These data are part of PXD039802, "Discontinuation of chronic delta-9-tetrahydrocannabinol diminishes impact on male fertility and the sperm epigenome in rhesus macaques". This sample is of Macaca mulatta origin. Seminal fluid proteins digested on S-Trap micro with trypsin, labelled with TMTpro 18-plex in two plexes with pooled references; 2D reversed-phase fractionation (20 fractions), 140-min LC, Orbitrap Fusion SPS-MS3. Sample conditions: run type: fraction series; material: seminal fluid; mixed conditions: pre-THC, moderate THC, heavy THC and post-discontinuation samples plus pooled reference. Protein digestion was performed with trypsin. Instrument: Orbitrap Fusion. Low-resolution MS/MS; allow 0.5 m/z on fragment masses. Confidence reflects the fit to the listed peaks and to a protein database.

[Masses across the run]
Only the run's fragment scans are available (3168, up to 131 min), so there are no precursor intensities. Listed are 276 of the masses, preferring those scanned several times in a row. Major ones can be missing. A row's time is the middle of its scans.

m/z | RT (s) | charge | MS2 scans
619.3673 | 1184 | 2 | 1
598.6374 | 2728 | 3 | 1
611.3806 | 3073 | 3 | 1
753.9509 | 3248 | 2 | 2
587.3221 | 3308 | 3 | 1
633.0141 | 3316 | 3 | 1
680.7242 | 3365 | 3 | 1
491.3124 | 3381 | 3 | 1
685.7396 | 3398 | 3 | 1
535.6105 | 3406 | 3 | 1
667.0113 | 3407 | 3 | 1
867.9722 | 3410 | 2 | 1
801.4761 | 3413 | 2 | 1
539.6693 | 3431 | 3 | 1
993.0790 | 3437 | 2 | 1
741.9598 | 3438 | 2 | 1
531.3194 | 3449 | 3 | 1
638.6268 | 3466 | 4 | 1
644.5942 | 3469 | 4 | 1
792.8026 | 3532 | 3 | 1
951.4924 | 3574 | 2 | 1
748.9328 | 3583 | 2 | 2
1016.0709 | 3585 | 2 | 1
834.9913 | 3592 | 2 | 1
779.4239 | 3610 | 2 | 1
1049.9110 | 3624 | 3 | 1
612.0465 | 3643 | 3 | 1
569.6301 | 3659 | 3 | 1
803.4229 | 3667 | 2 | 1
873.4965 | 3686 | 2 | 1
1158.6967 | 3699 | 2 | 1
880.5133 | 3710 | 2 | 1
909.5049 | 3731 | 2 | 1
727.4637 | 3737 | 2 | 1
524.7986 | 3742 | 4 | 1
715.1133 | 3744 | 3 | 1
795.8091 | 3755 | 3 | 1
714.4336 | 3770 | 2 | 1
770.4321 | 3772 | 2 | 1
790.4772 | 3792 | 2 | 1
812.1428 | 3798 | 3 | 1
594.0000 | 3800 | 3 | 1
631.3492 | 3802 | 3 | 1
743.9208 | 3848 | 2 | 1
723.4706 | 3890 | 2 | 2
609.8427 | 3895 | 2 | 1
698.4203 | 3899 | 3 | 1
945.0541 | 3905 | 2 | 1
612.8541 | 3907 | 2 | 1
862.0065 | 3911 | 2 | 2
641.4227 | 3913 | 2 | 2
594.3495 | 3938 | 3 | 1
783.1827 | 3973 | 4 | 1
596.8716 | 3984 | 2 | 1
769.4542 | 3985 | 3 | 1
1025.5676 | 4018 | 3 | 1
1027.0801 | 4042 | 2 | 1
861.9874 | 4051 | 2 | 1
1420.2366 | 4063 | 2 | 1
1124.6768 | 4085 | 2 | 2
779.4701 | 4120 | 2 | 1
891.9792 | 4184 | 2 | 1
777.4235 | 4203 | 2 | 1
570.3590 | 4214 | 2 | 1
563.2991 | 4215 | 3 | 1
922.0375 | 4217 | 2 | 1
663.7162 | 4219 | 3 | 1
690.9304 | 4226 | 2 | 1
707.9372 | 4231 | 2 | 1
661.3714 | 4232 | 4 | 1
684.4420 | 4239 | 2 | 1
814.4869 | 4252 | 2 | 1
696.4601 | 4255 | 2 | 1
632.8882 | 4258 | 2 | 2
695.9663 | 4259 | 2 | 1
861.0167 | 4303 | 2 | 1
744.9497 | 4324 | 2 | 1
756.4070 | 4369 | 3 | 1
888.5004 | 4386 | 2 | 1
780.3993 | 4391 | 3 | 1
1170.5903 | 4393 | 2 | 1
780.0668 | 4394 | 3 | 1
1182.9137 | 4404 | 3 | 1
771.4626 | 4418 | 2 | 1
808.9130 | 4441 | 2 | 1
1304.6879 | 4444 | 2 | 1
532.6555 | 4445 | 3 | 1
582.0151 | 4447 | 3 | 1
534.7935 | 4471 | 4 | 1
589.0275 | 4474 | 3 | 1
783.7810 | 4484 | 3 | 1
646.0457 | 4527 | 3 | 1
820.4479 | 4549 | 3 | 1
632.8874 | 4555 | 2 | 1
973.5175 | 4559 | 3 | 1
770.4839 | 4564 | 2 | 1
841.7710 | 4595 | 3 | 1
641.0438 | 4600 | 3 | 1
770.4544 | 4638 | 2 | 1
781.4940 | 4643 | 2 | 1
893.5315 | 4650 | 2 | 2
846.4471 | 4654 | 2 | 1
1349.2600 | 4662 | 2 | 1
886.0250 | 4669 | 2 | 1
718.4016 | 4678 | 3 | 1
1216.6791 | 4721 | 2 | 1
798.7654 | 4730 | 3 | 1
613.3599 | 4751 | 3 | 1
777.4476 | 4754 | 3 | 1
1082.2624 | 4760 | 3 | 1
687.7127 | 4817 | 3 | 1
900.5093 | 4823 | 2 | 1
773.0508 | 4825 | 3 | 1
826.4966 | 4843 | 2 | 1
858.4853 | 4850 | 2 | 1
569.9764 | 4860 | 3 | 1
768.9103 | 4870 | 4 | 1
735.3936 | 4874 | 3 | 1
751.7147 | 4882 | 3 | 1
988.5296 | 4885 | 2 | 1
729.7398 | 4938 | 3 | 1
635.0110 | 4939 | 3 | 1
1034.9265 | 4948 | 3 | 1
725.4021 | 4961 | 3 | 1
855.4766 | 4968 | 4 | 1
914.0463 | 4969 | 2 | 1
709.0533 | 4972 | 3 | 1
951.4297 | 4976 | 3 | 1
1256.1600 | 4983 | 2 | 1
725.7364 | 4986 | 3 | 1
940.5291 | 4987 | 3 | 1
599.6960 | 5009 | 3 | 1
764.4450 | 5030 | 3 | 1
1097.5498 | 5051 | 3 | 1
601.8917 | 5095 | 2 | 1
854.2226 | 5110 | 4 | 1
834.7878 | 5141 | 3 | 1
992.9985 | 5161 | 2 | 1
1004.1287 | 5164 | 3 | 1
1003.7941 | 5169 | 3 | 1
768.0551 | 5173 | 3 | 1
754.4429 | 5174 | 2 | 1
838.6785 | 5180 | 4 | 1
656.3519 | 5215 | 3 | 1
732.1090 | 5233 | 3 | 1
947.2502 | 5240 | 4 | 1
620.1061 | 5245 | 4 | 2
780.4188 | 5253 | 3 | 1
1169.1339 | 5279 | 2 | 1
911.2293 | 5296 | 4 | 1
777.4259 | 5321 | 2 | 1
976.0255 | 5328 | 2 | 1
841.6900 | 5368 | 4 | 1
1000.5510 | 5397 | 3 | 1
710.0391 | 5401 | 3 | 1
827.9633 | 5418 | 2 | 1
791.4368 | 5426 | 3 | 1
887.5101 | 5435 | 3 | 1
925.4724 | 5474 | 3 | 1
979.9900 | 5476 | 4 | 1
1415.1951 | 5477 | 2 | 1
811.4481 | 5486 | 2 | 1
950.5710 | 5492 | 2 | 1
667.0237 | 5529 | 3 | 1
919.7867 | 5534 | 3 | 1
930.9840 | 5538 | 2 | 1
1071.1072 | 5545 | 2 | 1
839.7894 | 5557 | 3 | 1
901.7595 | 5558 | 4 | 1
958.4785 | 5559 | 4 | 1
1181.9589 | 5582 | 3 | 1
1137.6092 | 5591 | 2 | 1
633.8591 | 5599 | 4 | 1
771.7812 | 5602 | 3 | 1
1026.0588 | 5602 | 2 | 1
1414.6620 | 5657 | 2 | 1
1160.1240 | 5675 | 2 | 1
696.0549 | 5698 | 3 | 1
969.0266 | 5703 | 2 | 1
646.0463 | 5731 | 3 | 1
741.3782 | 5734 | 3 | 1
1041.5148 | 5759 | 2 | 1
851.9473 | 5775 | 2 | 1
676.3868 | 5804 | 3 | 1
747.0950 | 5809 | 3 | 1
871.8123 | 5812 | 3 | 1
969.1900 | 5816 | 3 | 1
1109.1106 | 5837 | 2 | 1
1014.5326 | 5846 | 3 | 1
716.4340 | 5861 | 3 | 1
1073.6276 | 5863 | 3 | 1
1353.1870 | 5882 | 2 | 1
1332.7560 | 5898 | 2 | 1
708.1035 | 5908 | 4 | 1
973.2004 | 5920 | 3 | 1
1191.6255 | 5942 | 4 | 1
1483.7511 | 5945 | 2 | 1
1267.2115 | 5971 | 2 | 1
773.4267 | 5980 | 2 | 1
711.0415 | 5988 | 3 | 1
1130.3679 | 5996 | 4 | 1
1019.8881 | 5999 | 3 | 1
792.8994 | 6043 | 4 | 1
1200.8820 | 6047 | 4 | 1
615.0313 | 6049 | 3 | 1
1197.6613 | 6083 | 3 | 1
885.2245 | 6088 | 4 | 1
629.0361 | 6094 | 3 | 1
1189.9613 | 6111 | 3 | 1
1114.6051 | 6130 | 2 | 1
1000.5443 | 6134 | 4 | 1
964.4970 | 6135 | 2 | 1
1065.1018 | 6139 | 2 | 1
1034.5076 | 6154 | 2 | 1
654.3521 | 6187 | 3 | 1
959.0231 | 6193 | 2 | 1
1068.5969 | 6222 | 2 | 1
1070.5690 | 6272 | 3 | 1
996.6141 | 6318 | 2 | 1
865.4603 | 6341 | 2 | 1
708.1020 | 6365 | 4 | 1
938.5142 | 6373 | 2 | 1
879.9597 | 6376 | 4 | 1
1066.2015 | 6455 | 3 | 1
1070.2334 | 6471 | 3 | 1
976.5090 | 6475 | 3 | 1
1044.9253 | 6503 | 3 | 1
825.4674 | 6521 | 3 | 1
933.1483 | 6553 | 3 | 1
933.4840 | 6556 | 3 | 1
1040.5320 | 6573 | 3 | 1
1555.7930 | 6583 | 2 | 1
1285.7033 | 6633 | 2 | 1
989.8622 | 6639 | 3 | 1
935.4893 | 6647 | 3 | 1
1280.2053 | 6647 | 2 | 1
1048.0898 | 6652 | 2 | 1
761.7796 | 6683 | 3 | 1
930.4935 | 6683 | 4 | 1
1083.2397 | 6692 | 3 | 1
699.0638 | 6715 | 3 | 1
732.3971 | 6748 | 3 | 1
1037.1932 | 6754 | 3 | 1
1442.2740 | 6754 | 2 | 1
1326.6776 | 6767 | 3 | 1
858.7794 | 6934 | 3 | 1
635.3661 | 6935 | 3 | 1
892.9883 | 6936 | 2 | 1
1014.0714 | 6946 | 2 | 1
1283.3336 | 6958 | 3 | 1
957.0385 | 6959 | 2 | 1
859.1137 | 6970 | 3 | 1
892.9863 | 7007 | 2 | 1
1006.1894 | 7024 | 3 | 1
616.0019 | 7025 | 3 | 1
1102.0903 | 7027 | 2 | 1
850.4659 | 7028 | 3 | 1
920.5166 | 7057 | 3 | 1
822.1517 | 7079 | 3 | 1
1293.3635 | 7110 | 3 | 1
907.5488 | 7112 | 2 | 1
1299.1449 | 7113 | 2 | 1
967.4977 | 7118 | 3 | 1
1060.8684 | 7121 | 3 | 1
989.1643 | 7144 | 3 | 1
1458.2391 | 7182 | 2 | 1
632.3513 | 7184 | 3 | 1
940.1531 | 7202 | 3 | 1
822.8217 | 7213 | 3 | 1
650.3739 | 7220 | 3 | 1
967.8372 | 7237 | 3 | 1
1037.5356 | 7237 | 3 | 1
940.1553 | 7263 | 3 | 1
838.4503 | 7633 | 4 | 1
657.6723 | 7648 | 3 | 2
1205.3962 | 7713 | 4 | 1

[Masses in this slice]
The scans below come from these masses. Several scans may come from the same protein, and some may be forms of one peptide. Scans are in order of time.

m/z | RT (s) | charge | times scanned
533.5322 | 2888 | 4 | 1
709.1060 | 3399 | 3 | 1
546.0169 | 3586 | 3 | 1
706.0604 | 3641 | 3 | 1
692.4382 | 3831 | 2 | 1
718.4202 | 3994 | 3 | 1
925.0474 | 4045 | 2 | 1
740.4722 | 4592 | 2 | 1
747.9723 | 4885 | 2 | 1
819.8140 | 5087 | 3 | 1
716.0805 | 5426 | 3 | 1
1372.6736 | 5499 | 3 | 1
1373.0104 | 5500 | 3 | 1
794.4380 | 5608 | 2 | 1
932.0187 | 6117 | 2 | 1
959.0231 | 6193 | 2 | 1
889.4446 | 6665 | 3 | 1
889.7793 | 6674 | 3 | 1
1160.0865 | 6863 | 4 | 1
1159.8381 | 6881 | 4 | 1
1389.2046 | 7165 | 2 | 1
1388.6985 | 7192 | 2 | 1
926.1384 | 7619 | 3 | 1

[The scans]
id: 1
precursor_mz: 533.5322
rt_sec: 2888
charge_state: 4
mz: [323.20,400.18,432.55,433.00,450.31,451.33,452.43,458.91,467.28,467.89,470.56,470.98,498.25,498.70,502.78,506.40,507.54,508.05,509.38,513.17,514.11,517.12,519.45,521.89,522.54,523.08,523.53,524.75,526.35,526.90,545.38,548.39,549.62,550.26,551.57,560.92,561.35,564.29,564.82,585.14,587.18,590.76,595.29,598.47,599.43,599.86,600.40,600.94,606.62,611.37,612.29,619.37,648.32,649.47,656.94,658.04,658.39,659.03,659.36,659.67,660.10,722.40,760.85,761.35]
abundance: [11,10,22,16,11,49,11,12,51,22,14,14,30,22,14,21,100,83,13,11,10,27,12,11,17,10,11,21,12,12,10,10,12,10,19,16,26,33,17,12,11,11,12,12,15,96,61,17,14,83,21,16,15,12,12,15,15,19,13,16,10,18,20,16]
Assignment: [+304.2071]-SFHWQHAPPQC[+57.0215]K[+304.2071]
ID confidence: good
Protein: Complement component 4 binding protein alpha (C4BPA, A0A1D5Q9A4)
What each peak is: 451.33: y1; 611.37: y2; 467.28: y5(2+); 502.78: y6(2+); 564.29: b6(2+); 599.86: b7(2+); 760.85: b10(2+); 648.32: b8(2+) or a3; 452.43: y1 iso1; 612.29: y2 iso1

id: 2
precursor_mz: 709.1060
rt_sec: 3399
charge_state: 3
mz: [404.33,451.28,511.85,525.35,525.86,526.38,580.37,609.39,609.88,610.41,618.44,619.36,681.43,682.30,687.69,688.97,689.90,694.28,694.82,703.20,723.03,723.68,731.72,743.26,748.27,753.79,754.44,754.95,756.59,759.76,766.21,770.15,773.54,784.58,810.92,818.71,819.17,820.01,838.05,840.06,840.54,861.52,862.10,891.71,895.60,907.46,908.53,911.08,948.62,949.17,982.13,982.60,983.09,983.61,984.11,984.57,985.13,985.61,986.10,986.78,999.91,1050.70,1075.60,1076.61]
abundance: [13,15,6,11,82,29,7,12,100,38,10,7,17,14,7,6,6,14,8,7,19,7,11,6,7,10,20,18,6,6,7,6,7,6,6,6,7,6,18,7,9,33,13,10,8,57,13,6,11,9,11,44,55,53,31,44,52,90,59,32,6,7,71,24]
Assignment: [+304.2071]-VTIK[+304.2071]PAPETEK[+304.2071]
ID confidence: firm
Protein: Complement C3 (C3, H9EXI6)
What each peak is: 451.28: y1; 580.37: y2; 681.43: y3; 907.46: y5; 1075.60: y7; 754.44: y8(2+); 810.92: y9(2+); 861.52: y10(2+); 404.33: b1; 618.44: b3; 1050.70: b4; 525.86: b4(2+); 609.88: b6(2+); 723.03: b8(2+); 773.54: b9(2+); 838.05: b10(2+); 703.20: precursor-H2O(3+); 908.53: y5 iso1; 1076.61: y7 iso1

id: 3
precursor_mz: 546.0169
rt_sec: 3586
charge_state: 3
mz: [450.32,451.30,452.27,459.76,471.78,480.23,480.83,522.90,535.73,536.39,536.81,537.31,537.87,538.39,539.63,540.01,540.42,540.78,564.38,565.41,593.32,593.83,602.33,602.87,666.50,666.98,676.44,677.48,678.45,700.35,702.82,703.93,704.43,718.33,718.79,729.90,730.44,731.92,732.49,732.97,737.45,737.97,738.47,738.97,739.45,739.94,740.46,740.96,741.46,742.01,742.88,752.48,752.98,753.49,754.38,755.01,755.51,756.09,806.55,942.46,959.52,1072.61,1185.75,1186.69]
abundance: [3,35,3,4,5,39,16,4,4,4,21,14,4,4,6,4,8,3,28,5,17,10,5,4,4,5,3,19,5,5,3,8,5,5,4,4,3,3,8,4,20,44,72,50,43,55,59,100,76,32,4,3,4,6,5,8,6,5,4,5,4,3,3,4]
Assignment: [+304.2071]-RQGALELIK[+304.2071]
ID confidence: good
Protein: Complement C3 (C3, H9EXI6)
What each peak is: 451.30: y1; 564.38: y2; 677.48: y3; 806.55: y4; 959.52: b6; 480.23: b6(2+); 1072.61: b7; 536.81: b7(2+); 1185.75: b8; 593.32: b8(2+); 540.42: precursor-H2O(3+); 452.27: y1 iso1; 565.41: y2 iso1; 678.45: y3 iso1

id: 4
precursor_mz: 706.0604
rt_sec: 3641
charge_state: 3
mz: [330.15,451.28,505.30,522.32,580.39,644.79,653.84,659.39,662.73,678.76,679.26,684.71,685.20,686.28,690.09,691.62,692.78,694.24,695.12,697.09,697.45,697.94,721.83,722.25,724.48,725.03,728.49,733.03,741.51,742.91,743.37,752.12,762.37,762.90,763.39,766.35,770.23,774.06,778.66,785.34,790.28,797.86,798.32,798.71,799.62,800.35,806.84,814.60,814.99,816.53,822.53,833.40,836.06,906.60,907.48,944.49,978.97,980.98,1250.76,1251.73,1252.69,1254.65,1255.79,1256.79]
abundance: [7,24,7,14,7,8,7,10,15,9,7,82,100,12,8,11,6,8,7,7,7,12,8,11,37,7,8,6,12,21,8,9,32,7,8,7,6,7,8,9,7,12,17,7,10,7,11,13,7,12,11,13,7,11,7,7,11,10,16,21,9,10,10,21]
Assignment: [+304.2071]-GQGTLSVVTM[+15.9949]YHAK[+304.2071]
ID confidence: good
Protein: Complement C3 (C3, H9EXI6)
What each peak is: 451.28: y1; 522.32: y2; 659.39: y3; 330.15: y3(2+); 822.53: y4; 678.76: y9(2+); 785.34: y11(2+); 798.32: b12(2+); 833.40: b13(2+); 505.30: y2-NH3; 743.37: b5-H2O

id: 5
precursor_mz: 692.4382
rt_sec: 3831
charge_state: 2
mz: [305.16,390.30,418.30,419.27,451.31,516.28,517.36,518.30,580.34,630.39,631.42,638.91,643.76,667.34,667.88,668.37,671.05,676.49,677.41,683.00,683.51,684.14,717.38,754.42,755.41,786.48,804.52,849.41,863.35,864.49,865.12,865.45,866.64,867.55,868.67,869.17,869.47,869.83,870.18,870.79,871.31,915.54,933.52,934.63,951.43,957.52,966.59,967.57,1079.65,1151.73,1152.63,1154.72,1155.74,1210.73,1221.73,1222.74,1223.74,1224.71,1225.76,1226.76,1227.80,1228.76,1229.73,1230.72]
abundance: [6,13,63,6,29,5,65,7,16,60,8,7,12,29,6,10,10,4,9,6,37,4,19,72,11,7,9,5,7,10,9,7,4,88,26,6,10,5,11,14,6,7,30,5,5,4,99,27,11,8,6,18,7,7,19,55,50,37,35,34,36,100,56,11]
Assignment: [+304.2071]-LVLSSEK[+304.2071]
ID confidence: firm
Protein: Complement C3 (C3, H9EXI6)
What each peak is: 451.31: y1; 580.34: y2; 667.34: y3; 754.42: y4; 867.55: y5; 966.59: y6; 418.30: b1; 517.36: b2; 630.39: b3; 717.38: b4; 804.52: b5; 933.52: b6; 849.41: y5-H2O; 786.48: b5-H2O; 915.54: b6-H2O; 390.30: a1; 683.51: precursor-H2O(2+); 419.27: b1 iso1; 518.30: b2 iso1; 631.42: b3 iso1; 755.41: y4 iso1; 868.67: y5 iso1; 934.63: b6 iso1; 967.57: y6 iso1

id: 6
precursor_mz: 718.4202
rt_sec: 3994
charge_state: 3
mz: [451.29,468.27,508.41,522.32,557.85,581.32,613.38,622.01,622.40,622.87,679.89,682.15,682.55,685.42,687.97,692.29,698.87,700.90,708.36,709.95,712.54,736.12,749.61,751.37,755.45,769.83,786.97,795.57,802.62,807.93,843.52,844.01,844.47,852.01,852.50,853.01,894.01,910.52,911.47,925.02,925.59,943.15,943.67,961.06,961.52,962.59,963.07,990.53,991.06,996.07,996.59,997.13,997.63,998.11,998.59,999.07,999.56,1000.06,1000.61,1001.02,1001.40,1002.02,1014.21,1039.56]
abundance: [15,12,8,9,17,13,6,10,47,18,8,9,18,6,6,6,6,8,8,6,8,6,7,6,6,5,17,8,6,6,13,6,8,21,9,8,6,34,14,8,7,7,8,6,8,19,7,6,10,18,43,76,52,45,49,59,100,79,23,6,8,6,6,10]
Assignment: [+304.2071]-YITLDEAC[+57.0215]K[+304.2071]K[+304.2071]
ID confidence: firm
Protein: Complement C3 (C3, H9EXI6)
What each peak is: 451.29: y1; 522.32: y3(2+); 557.85: y4(2+); 622.40: y5(2+); 679.89: y6(2+); 786.97: y8(2+); 468.27: b1; 581.32: b2; 682.55: b3; 795.57: b4; 910.52: b5; 1039.56: b6; 852.01: b9(2+); 712.54: precursor-H2O(3+); 911.47: b5 iso1

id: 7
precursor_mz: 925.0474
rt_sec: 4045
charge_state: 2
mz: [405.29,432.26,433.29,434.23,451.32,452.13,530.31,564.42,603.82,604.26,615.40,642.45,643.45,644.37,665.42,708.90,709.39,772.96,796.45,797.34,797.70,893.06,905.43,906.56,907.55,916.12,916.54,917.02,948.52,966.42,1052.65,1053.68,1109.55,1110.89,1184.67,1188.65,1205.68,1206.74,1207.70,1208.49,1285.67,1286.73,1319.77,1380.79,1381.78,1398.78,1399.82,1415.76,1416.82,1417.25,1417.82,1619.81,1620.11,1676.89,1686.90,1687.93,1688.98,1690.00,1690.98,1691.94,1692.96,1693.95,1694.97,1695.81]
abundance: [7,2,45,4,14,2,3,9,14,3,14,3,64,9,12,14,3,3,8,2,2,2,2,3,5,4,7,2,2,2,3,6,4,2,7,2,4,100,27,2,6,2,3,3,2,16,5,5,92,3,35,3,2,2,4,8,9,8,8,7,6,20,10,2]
Assignment: [+304.2071]-QPLPGQQMTLK[+304.2071]
ID confidence: firm
Protein: Complement C3 (C3, H9EXI6)
What each peak is: 451.32: y1; 564.42: y2; 665.42: y3; 796.45: y4; 1052.65: y6; 1109.55: y7; 1206.74: y8; 603.82: y8(2+); 1319.77: y9; 1416.82: y10; 708.90: y10(2+); 433.29: b1; 530.31: b2; 643.45: b3; 1053.68: b7; 1184.67: b8; 1285.67: b9; 1398.78: b10; 906.56: y5-H2O; 1188.65: y8-H2O; 1380.79: b10-H2O; 405.29: a1; 615.40: a3; 916.12: precursor-H2O(2+); 452.13: y1 iso1; 644.37: b3 iso1; 797.34: y4 iso1; 1207.70: y8 iso1; 1286.73: b9 iso1

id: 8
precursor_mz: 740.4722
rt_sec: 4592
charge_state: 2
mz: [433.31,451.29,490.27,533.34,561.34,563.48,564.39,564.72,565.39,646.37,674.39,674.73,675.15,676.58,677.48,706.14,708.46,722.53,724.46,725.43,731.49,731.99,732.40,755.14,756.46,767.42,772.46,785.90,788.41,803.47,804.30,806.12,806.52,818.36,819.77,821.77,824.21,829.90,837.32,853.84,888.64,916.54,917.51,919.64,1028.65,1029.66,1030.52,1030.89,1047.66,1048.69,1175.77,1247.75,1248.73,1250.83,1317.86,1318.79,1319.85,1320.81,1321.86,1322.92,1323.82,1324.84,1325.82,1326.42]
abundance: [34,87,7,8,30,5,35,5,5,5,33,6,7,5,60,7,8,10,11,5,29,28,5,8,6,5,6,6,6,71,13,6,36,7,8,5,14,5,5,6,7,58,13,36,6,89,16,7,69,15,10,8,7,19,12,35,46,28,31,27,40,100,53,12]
Compared with scan 3, this peptide measures about 156.10 Da lighter. The peaks in common include that scan's y1, y2, y3 and y4. Moved by the same mass: that scan's b6 to 803.47 (b5 here), b7 to 916.54 (b6 here), b8 to 1029.66 (b7 here).
Assignment: [+304.2071]-QGALELIK[+304.2071]
ID confidence: firm
Protein: Complement C3 (C3, H9EXI6)
What each peak is: 451.29: y1; 564.39: y2; 677.48: y3; 806.52: y4; 919.64: y5; 1047.66: y7; 433.31: b1; 490.27: b2; 561.34: b3; 674.39: b4; 803.47: b5; 916.54: b6; 1029.66: b7; 533.34: a3; 646.37: a4; 888.64: a6; 731.49: precursor-H2O(2+); 804.30: b5 iso1; 917.51: b6 iso1; 1030.52: b7 iso1; 1048.69: y7 iso1

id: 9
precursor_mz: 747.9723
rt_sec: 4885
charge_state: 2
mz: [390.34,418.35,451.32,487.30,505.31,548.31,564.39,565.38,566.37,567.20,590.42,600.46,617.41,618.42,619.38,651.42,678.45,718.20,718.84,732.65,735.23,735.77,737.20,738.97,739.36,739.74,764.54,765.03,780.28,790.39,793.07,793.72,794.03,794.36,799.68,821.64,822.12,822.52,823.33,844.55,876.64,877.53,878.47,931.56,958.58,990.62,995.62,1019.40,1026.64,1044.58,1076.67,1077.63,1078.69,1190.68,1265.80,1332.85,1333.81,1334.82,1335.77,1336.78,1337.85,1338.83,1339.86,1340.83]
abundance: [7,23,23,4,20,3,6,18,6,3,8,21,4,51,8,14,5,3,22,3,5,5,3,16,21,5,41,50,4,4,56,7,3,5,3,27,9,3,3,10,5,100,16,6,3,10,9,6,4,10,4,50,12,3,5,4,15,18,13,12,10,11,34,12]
Assignment: [+304.2071]-ISLPESLK[+304.2071]
ID confidence: firm
Protein: Complement C3 (C3, H9EXI6)
What each peak is: 451.32: y1; 564.39: y2; 651.42: y3; 877.53: y5; 990.62: y6; 1077.63: y7; 418.35: b1; 505.31: b2; 618.42: b3; 844.55: b5; 931.56: b6; 1044.58: b7; 487.30: b2-H2O; 600.46: b3-H2O; 1026.64: b7-H2O; 390.34: a1; 590.42: a3; 738.97: precursor-H2O(2+); 619.38: b3 iso1; 878.47: y5 iso1; 1078.69: y7 iso1

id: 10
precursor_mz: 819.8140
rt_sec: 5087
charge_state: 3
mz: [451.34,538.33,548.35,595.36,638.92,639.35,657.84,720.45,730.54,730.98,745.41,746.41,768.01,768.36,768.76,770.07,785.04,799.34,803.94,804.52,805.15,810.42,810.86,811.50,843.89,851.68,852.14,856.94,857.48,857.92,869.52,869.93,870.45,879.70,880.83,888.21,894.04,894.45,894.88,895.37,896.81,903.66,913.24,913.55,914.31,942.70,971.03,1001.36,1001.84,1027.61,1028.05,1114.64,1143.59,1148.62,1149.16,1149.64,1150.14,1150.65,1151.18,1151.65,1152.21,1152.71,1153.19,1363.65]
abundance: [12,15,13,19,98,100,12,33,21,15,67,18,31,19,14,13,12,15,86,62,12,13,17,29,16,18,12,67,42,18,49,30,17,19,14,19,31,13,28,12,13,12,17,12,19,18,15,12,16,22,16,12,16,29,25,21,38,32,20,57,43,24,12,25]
Assignment: [+304.2071]-VLLDGVQNPRPEDLVGK[+304.2071]
ID confidence: firm
Protein: Complement C3 (C3, H9EXI6)
What each peak is: 451.34: y1; 720.45: y4; 657.84: y9(2+); 856.94: y13(2+); 971.03: y15(2+); 1027.61: y16(2+); 745.41: b4; 1143.59: b8; 869.52: b13(2+); 746.41: b4 iso1

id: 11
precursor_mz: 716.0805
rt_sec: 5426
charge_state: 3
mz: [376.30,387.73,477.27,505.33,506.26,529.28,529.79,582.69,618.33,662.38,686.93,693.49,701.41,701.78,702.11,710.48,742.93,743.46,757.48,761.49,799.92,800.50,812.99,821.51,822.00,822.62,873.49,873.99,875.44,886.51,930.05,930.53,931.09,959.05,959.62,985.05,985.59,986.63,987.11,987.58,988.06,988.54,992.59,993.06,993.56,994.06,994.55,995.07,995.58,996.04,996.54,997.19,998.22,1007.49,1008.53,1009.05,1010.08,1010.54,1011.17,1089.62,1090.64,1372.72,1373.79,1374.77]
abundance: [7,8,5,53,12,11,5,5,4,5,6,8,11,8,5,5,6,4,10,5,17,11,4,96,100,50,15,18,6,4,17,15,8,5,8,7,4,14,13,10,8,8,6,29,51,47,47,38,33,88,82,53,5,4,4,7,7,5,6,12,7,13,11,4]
Assignment: [+304.2071]-AELRPGETLNVNFLLR
ID confidence: firm
Protein: Complement C3 (C3, H9EXI6)
What each peak is: 662.38: y5; 761.49: y6; 875.44: y7; 1089.62: y9; 1372.72: y12; 686.93: y12(2+); 821.51: y14(2+); 376.30: b1; 505.33: b2; 618.33: b3; 387.73: b4(2+); 529.28: b7(2+); 693.49: b10(2+); 742.93: b11(2+); 799.92: b12(2+); 873.49: b13(2+); 930.05: b14(2+); 986.63: b15(2+); 757.48: b4-NH3; 477.27: a2; 506.26: b2 iso1; 1090.64: y9 iso1; 1373.79: y12 iso1

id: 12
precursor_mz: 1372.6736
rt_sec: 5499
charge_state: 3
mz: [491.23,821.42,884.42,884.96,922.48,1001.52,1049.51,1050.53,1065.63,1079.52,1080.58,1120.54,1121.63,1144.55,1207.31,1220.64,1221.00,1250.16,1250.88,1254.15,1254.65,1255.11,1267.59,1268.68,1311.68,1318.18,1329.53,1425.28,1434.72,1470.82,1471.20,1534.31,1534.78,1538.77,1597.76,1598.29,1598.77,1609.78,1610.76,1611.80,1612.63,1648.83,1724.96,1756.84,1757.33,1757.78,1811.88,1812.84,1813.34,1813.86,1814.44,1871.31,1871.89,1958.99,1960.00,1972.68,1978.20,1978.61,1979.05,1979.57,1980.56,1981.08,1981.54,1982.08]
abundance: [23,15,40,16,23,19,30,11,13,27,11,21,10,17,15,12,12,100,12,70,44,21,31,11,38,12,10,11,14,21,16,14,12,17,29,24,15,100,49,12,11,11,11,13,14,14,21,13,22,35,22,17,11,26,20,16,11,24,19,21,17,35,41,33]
Assignment: [+304.2071]-ADIGC[+57.0215]TPGSGK[+304.2071]DYAGVFSDAGLTFASSSGQQTAQR
ID confidence: firm
Protein: Complement C3 (C3, H9EXI6)
What each peak is: 1049.51: y10; 1120.54: y11; 1267.59: y12; 1538.77: y15; 1609.78: y16; 1724.96: y17; 1811.88: y18; 1958.99: y19; 1597.76: y29(2+); 1065.63: y29(3+); 1756.84: y32(2+); 1813.86: y33(2+); 491.23: b2; 821.42: b5; 922.48: b6; 1220.64: b10; 884.42: b12(2+); 1079.52: b16(2+); 1254.15: b19(2+); 1318.18: b21(2+); 1425.28: b23(2+); 1534.31: b25(2+); 1871.89: b32(2+); 1001.52: b7-H2O or b14(2+); 1144.55: b17-NH3(2+) or b17-H2O(2+); 1050.53: y10 iso1; 1121.63: y11 iso1; 1268.68: y12 iso1; 1610.76: y16 iso1; 1812.84: y18 iso1; 1960.00: y19 iso1

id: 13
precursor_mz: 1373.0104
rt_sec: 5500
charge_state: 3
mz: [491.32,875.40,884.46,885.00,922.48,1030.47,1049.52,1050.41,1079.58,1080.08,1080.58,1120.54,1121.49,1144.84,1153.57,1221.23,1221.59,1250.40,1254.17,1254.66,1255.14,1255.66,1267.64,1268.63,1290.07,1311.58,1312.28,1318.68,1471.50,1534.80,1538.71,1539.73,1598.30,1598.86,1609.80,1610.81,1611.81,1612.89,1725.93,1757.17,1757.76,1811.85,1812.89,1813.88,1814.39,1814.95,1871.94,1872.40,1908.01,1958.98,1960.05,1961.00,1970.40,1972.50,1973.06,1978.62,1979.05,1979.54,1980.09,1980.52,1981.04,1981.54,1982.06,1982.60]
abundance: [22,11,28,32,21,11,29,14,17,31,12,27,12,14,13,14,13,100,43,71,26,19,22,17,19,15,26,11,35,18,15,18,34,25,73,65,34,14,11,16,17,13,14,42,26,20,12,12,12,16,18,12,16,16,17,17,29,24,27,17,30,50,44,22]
Assignment: unassigned

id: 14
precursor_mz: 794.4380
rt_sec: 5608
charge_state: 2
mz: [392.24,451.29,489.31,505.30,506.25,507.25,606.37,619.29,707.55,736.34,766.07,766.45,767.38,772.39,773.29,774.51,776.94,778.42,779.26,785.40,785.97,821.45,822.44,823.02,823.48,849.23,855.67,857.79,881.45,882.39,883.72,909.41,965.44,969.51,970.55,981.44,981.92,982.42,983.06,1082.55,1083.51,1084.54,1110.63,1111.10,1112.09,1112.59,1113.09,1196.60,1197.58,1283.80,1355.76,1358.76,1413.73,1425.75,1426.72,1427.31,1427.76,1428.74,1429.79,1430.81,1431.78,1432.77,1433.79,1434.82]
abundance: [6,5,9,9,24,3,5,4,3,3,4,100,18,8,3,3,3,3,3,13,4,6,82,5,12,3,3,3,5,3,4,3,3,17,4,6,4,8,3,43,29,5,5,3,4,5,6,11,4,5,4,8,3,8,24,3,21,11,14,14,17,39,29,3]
Assignment: [+304.2071]-SITTDFIPSFR
ID confidence: firm
Protein: Complement C3 (C3, H9EXI6)
What each peak is: 506.25: y4; 619.29: y5; 766.45: y6; 881.45: y7; 982.42: y8; 1083.51: y9; 1196.60: y10; 392.24: b1; 505.30: b2; 606.37: b3; 707.55: b4; 822.44: b5; 969.51: b6; 1082.55: b7; 1413.73: b10; 489.31: y4-NH3; 965.44: y8-NH3; 785.40: precursor-H2O(2+); 507.25: y4 iso1; 767.38: y6 iso1; 882.39: y7 iso1; 970.55: b6 iso1; 1084.54: y9 iso1; 1197.58: y10 iso1

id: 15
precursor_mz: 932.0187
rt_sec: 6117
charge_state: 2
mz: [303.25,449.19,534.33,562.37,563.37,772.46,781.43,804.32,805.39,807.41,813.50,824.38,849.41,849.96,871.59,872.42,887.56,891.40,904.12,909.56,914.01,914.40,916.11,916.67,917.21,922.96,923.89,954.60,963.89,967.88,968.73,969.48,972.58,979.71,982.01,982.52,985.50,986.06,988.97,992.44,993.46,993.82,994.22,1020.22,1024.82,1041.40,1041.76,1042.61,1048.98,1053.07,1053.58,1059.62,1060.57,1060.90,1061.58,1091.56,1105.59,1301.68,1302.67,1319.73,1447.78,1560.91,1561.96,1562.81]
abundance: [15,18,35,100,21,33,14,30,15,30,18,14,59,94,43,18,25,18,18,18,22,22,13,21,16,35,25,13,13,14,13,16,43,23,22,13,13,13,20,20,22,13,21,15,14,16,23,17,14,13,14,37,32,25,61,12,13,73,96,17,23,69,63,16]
Assignment: [+304.2071]-SGIPIVTSPYQIHF
ID confidence: firm
Protein: Complement C3 (C3, H9EXI6)
What each peak is: 303.25: y2; 804.32: y6; 891.40: y7; 992.44: y8; 1091.56: y9; 1301.68: y11; 449.19: b2; 562.37: b3; 772.46: b5; 871.59: b6; 972.58: b7; 1059.62: b8; 1319.73: b10; 1447.78: b11; 1560.91: b12; 849.96: b13(2+); 954.60: b7-H2O; 534.33: a3; 922.96: precursor-H2O(2+); 563.37: b3 iso1; 805.39: y6 iso1; 872.42: b6 iso1; 1561.96: b12 iso1

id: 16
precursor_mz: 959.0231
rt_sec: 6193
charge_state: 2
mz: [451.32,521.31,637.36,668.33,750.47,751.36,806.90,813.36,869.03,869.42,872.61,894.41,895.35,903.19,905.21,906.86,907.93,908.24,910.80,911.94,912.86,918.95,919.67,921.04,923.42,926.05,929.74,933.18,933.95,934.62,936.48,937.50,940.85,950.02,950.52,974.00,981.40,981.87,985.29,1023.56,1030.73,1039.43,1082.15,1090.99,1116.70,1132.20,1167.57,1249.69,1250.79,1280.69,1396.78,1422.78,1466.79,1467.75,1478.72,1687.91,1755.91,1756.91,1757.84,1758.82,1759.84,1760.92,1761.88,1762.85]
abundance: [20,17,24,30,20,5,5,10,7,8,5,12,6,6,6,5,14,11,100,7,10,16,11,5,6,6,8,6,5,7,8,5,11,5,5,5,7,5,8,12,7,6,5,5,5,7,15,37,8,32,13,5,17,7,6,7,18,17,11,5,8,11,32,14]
Assignment: [+304.2071]-SEFPESWLWK[+304.2071]
ID confidence: firm
Protein: Complement C3 (C3, H9EXI6)
What each peak is: 451.32: y1; 637.36: y2; 750.47: y3; 936.48: y4; 1023.56: y5; 1249.69: y7; 1396.78: y8; 521.31: b2; 668.33: b3; 894.41: b5; 981.40: b6; 1167.57: b7; 1280.69: b8; 1466.79: b9; 950.02: precursor-H2O(2+); 751.36: y3 iso1; 895.35: b5 iso1; 937.50: y4 iso1; 1250.79: y7 iso1; 1467.75: b9 iso1

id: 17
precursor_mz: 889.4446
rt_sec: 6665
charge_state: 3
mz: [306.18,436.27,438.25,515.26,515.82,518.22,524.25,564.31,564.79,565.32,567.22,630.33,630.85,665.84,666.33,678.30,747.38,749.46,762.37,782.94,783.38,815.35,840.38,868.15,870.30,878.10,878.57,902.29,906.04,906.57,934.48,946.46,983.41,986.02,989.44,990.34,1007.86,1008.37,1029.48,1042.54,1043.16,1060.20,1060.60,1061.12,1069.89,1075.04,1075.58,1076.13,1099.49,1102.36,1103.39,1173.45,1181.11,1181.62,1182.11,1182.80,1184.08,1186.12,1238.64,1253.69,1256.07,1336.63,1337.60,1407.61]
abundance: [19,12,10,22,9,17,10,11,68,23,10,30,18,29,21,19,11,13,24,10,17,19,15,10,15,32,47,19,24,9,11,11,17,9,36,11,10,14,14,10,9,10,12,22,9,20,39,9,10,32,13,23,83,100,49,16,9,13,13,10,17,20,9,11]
Assignment: [+304.2071]-EEAQLATVLAYALSSHC[+57.0215]PDMR
ID confidence: firm
Protein: Beta-1,4-glucuronyltransferase 1 (B4GAT1, G7NC61)
What each peak is: 306.18: y2; 518.22: y4; 678.30: y5; 815.35: y6; 902.29: y7; 989.44: y8; 1102.36: y9; 1173.45: y10; 1336.63: y11; 1407.61: y12; 762.37: b4; 946.46: b6; 665.84: b10(2+); 747.38: b11(2+); 782.94: b12(2+); 1075.04: b17(2+); 1181.11: b19(2+); 1029.48: b7-H2O; 986.02: b16-H2O(2+); 990.34: y8 iso1; 1103.39: y9 iso1; 1337.60: y11 iso1

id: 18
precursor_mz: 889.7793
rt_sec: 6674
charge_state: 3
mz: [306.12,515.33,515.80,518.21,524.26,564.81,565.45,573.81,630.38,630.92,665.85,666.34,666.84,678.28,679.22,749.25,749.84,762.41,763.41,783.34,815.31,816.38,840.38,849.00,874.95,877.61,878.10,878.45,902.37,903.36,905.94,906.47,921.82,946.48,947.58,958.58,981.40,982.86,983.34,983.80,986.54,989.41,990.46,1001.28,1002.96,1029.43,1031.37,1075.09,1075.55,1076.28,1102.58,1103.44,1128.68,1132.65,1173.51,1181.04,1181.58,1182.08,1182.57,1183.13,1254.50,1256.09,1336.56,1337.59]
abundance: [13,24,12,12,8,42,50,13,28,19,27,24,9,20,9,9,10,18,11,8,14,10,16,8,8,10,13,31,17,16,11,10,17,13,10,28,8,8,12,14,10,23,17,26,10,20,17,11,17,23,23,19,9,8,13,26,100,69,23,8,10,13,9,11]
Assignment: [+304.2071]-EEAQLATVLAYALSSHC[+57.0215]PDMR at M+1
ID confidence: firm
Protein: Beta-1,4-glucuronyltransferase 1 (B4GAT1, G7NC61)
What each peak is: 306.12: y2; 518.21: y4; 678.28: y5; 815.31: y6; 902.37: y7; 989.41: y8; 1102.58: y9; 1173.51: y10; 1336.56: y11; 762.41: b4; 946.48: b6; 665.85: b10(2+); 783.34: b12(2+); 1075.09: b17(2+); 1181.58: b19(2+); 1128.68: b8-H2O; 679.22: y5 iso1; 763.41: b4 iso1; 947.58: b6 iso1; 990.46: y8 iso1; 1103.44: y9 iso1

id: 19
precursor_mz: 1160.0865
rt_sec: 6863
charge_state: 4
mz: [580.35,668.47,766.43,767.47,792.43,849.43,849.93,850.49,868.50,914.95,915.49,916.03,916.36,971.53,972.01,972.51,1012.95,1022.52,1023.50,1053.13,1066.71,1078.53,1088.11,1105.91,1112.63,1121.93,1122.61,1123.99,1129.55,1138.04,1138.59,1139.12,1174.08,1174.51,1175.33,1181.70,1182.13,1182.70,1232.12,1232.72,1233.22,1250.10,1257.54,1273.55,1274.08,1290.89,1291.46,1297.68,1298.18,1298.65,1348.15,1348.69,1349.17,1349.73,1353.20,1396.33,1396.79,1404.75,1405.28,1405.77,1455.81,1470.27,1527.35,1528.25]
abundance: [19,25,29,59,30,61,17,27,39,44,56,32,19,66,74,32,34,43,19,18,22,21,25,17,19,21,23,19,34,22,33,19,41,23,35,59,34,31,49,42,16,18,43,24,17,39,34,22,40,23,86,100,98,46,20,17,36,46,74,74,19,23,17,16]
Assignment: [+304.2071]-HLIVTPSGC[+57.0215]GEQN[+0.9840]MITMTPTVIAVHYLDETEQWEK[+304.2071]
ID confidence: tentative
Close rivals: [+304.2071]-HLIVTPSGC[+57.0215]GEQ[+0.9840]NMITMTPTVIAVHYLDETEQWEK[+304.2071] (speculative); [+304.2071]-HLIVTPSGC[+57.0215]GEQNMITMTPTVIAVHYLDETEQWEK[+304.2071] at M+1 (speculative)
Protein: Complement C3 (C3, H9EXI6)
What each peak is, taking the likeliest candidate: 580.35: y2; 766.43: y3; 1181.70: y17(2+); 1232.12: y18(2+); 1297.68: y19(2+); 1348.15: y20(2+); 1404.75: y21(2+); 1470.27: y22(2+); 1257.54: y30(3+); 668.47: b3; 767.47: b4; 868.50: b5; 1455.81: b11; 792.43: b12(2+); 849.93: b13(2+); 915.49: b14(2+); 972.01: b15(2+); 1022.52: b16(2+); 1088.11: b17(2+); 1138.59: b18(2+); 1053.13: b26(3+); 1298.65: a10

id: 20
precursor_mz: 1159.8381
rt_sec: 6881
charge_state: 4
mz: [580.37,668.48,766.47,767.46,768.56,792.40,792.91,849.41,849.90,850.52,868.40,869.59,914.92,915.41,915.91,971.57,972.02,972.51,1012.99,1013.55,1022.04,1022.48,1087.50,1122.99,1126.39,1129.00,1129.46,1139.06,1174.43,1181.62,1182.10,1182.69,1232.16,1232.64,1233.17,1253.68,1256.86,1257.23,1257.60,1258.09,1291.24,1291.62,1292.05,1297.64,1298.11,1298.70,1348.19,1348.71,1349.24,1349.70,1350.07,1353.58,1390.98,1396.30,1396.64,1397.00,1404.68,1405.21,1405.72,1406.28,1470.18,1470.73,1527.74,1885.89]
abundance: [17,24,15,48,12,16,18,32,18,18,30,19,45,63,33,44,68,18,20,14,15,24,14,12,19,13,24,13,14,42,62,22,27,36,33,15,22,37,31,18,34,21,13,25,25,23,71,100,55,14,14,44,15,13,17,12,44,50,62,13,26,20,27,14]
Assignment: [+304.2071]-HLIVTPSGC[+57.0215]GEQNMITMTPTVIAVHYLDETEQWEK[+304.2071]
ID confidence: good
Protein: Complement C3 (C3, H9EXI6)
What each peak is: 580.37: y2; 766.47: y3; 1253.68: y7; 1182.10: y17(2+); 1232.16: y18(2+); 1297.64: y19(2+); 1348.19: y20(2+); 1405.21: y21(2+); 1470.18: y22(2+); 1527.74: y23(2+); 1257.23: y30(3+); 668.48: b3; 767.46: b4; 868.40: b5; 792.91: b12(2+); 849.41: b13(2+); 915.41: b14(2+); 971.57: b15(2+); 1022.48: b16(2+); 1087.50: b17(2+); 1291.24: b32(3+); 1129.00: b18-H2O(2+) or b28(3+); 768.56: b4 iso1; 869.59: b5 iso1

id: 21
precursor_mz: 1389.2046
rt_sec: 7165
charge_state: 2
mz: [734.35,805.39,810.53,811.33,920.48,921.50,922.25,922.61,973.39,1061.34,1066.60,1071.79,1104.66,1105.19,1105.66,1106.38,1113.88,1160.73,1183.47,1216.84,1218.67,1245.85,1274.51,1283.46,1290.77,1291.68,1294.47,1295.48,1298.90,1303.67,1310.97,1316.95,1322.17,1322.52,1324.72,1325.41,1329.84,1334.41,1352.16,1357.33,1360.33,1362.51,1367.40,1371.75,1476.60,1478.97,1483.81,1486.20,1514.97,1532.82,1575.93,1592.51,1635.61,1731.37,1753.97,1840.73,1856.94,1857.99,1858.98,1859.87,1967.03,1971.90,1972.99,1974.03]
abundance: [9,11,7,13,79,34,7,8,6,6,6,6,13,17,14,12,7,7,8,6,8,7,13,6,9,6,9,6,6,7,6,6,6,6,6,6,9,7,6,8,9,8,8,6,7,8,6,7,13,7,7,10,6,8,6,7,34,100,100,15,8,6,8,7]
Assignment: [+304.2071]-GIC[+57.0215]VADPFEVTVMQDFFIDLR at M+1
ID confidence: good
Protein: Complement C3 (C3, H9EXI6)
What each peak is: 810.53: y6; 1483.81: y12; 1856.94: y15; 1971.90: y16; 734.35: b4; 805.39: b5; 920.48: b6; 1967.03: b15; 921.50: b6 iso1; 1972.99: y16 iso1

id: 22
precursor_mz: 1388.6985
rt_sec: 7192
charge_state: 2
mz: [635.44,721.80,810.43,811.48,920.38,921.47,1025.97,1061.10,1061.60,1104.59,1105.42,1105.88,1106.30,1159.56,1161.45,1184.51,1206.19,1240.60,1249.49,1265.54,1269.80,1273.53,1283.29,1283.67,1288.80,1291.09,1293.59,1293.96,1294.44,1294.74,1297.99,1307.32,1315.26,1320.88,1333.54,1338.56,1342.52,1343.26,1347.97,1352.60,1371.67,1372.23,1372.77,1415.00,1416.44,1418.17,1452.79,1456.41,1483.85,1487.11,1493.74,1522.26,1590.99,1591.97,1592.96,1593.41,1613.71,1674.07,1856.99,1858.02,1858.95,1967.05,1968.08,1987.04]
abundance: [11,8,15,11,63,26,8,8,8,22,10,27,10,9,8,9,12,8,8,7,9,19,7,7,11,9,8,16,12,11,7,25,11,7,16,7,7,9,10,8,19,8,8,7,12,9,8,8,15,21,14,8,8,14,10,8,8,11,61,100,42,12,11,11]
Assignment: [+304.2071]-GIC[+57.0215]VADPFEVTVMQDFFIDLR
ID confidence: good
Protein: Complement C3 (C3, H9EXI6)
What each peak is: 810.43: y6; 1184.51: y9; 1283.67: y10; 1483.85: y12; 1856.99: y15; 635.44: b3; 920.38: b6; 1293.96: b9; 1493.74: b11; 1967.05: b15; 921.47: b6 iso1; 1968.08: b15 iso1

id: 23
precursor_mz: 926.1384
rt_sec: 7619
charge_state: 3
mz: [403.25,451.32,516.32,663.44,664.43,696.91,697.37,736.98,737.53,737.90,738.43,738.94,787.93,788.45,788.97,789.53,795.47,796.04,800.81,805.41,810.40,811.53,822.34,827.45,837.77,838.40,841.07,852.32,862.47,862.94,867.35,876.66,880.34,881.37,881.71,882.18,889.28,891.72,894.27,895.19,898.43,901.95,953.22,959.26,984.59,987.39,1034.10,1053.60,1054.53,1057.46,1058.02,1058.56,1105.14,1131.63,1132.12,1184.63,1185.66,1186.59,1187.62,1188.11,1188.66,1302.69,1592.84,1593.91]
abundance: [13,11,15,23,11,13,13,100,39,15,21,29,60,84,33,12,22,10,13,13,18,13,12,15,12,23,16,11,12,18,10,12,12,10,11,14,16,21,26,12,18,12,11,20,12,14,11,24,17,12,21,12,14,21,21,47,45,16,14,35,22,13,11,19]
Assignment: [+304.2071]-GIC[+57.0215]VADPFEVTVMQDFFIDLR
ID confidence: good
Protein: Complement C3 (C3, H9EXI6)
What each peak is: 403.25: y3; 516.32: y4; 663.44: y5; 810.40: y6; 1053.60: y8; 1184.63: y9; 880.34: y14(2+); 805.41: b5; 696.91: b10(2+); 1592.84: b12; 862.47: b13(2+); 1057.46: b16(2+); 787.93: b12-H2O(2+); 664.43: y5 iso1; 1054.53: y8 iso1

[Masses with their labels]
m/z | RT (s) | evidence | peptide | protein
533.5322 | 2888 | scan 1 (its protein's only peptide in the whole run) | [+304.2071]-SFHWQHAPPQC[+57.0215]K[+304.2071] | C4BPA (rests on one peptide)
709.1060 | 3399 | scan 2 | [+304.2071]-VTIK[+304.2071]PAPETEK[+304.2071] | Complement C3 (H9EXI6)
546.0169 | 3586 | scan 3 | [+304.2071]-RQGALELIK[+304.2071] | Complement C3 (H9EXI6)
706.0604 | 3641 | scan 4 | [+304.2071]-GQGTLSVVTM[+15.9949]YHAK[+304.2071] | Complement C3 (H9EXI6)
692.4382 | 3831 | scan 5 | [+304.2071]-LVLSSEK[+304.2071] | Complement C3 (H9EXI6)
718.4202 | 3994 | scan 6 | [+304.2071]-YITLDEAC[+57.0215]K[+304.2071]K[+304.2071] | Complement C3 (H9EXI6)
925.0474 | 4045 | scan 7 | [+304.2071]-QPLPGQQMTLK[+304.2071] | Complement C3 (H9EXI6)
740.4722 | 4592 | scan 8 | [+304.2071]-QGALELIK[+304.2071] | Complement C3 (H9EXI6)
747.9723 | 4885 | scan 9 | [+304.2071]-ISLPESLK[+304.2071] | Complement C3 (H9EXI6)
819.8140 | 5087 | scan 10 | [+304.2071]-VLLDGVQNPRPEDLVGK[+304.2071] | Complement C3 (H9EXI6)
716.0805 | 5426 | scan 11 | [+304.2071]-AELRPGETLNVNFLLR | Complement C3 (H9EXI6)
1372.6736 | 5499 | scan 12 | [+304.2071]-ADIGC[+57.0215]TPGSGK[+304.2071]DYAGVFSDAGLTFASSSGQQTAQR | Complement C3 (H9EXI6)
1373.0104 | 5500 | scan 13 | unknown | -
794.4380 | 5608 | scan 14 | [+304.2071]-SITTDFIPSFR | Complement C3 (H9EXI6)
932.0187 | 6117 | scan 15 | [+304.2071]-SGIPIVTSPYQIHF | Complement C3 (H9EXI6)
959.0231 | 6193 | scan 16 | [+304.2071]-SEFPESWLWK[+304.2071] | Complement C3 (H9EXI6)
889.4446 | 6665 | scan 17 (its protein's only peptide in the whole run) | [+304.2071]-EEAQLATVLAYALSSHC[+57.0215]PDMR | B4GAT1 (rests on one peptide)
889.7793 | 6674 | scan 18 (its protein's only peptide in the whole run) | [+304.2071]-EEAQLATVLAYALSSHC[+57.0215]PDMR at M+1 | B4GAT1 (rests on one peptide)
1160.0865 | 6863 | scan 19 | [+304.2071]-HLIVTPSGC[+57.0215]GEQN[+0.9840]MITMTPTVIAVHYLDETEQWEK[+304.2071] (modification uncertain) | Complement C3 (H9EXI6)
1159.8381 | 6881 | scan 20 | [+304.2071]-HLIVTPSGC[+57.0215]GEQNMITMTPTVIAVHYLDETEQWEK[+304.2071] | Complement C3 (H9EXI6)
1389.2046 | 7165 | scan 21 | [+304.2071]-GIC[+57.0215]VADPFEVTVMQDFFIDLR at M+1 | Complement C3 (H9EXI6)
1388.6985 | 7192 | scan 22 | [+304.2071]-GIC[+57.0215]VADPFEVTVMQDFFIDLR | Complement C3 (H9EXI6)
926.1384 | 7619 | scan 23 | [+304.2071]-GIC[+57.0215]VADPFEVTVMQDFFIDLR | Complement C3 (H9EXI6)

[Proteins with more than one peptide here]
- Scans 2, 3, 4, 5, 6, 7, 8, 9, 10, 11, 12, 14, 15, 16, 19, 20, 21, 22 and 23: 16 peptides of Complement C3 (C3, H9EXI6). These scans cover residues 67-73, 282-289, 306-322, 344-357, 463-478, 520-530, 574-584, 623-657, 713-722, 765-774, 814-834, 1002-1036, 1042-1050, 1338-1351 and 1365-1375 of its 1663 residues.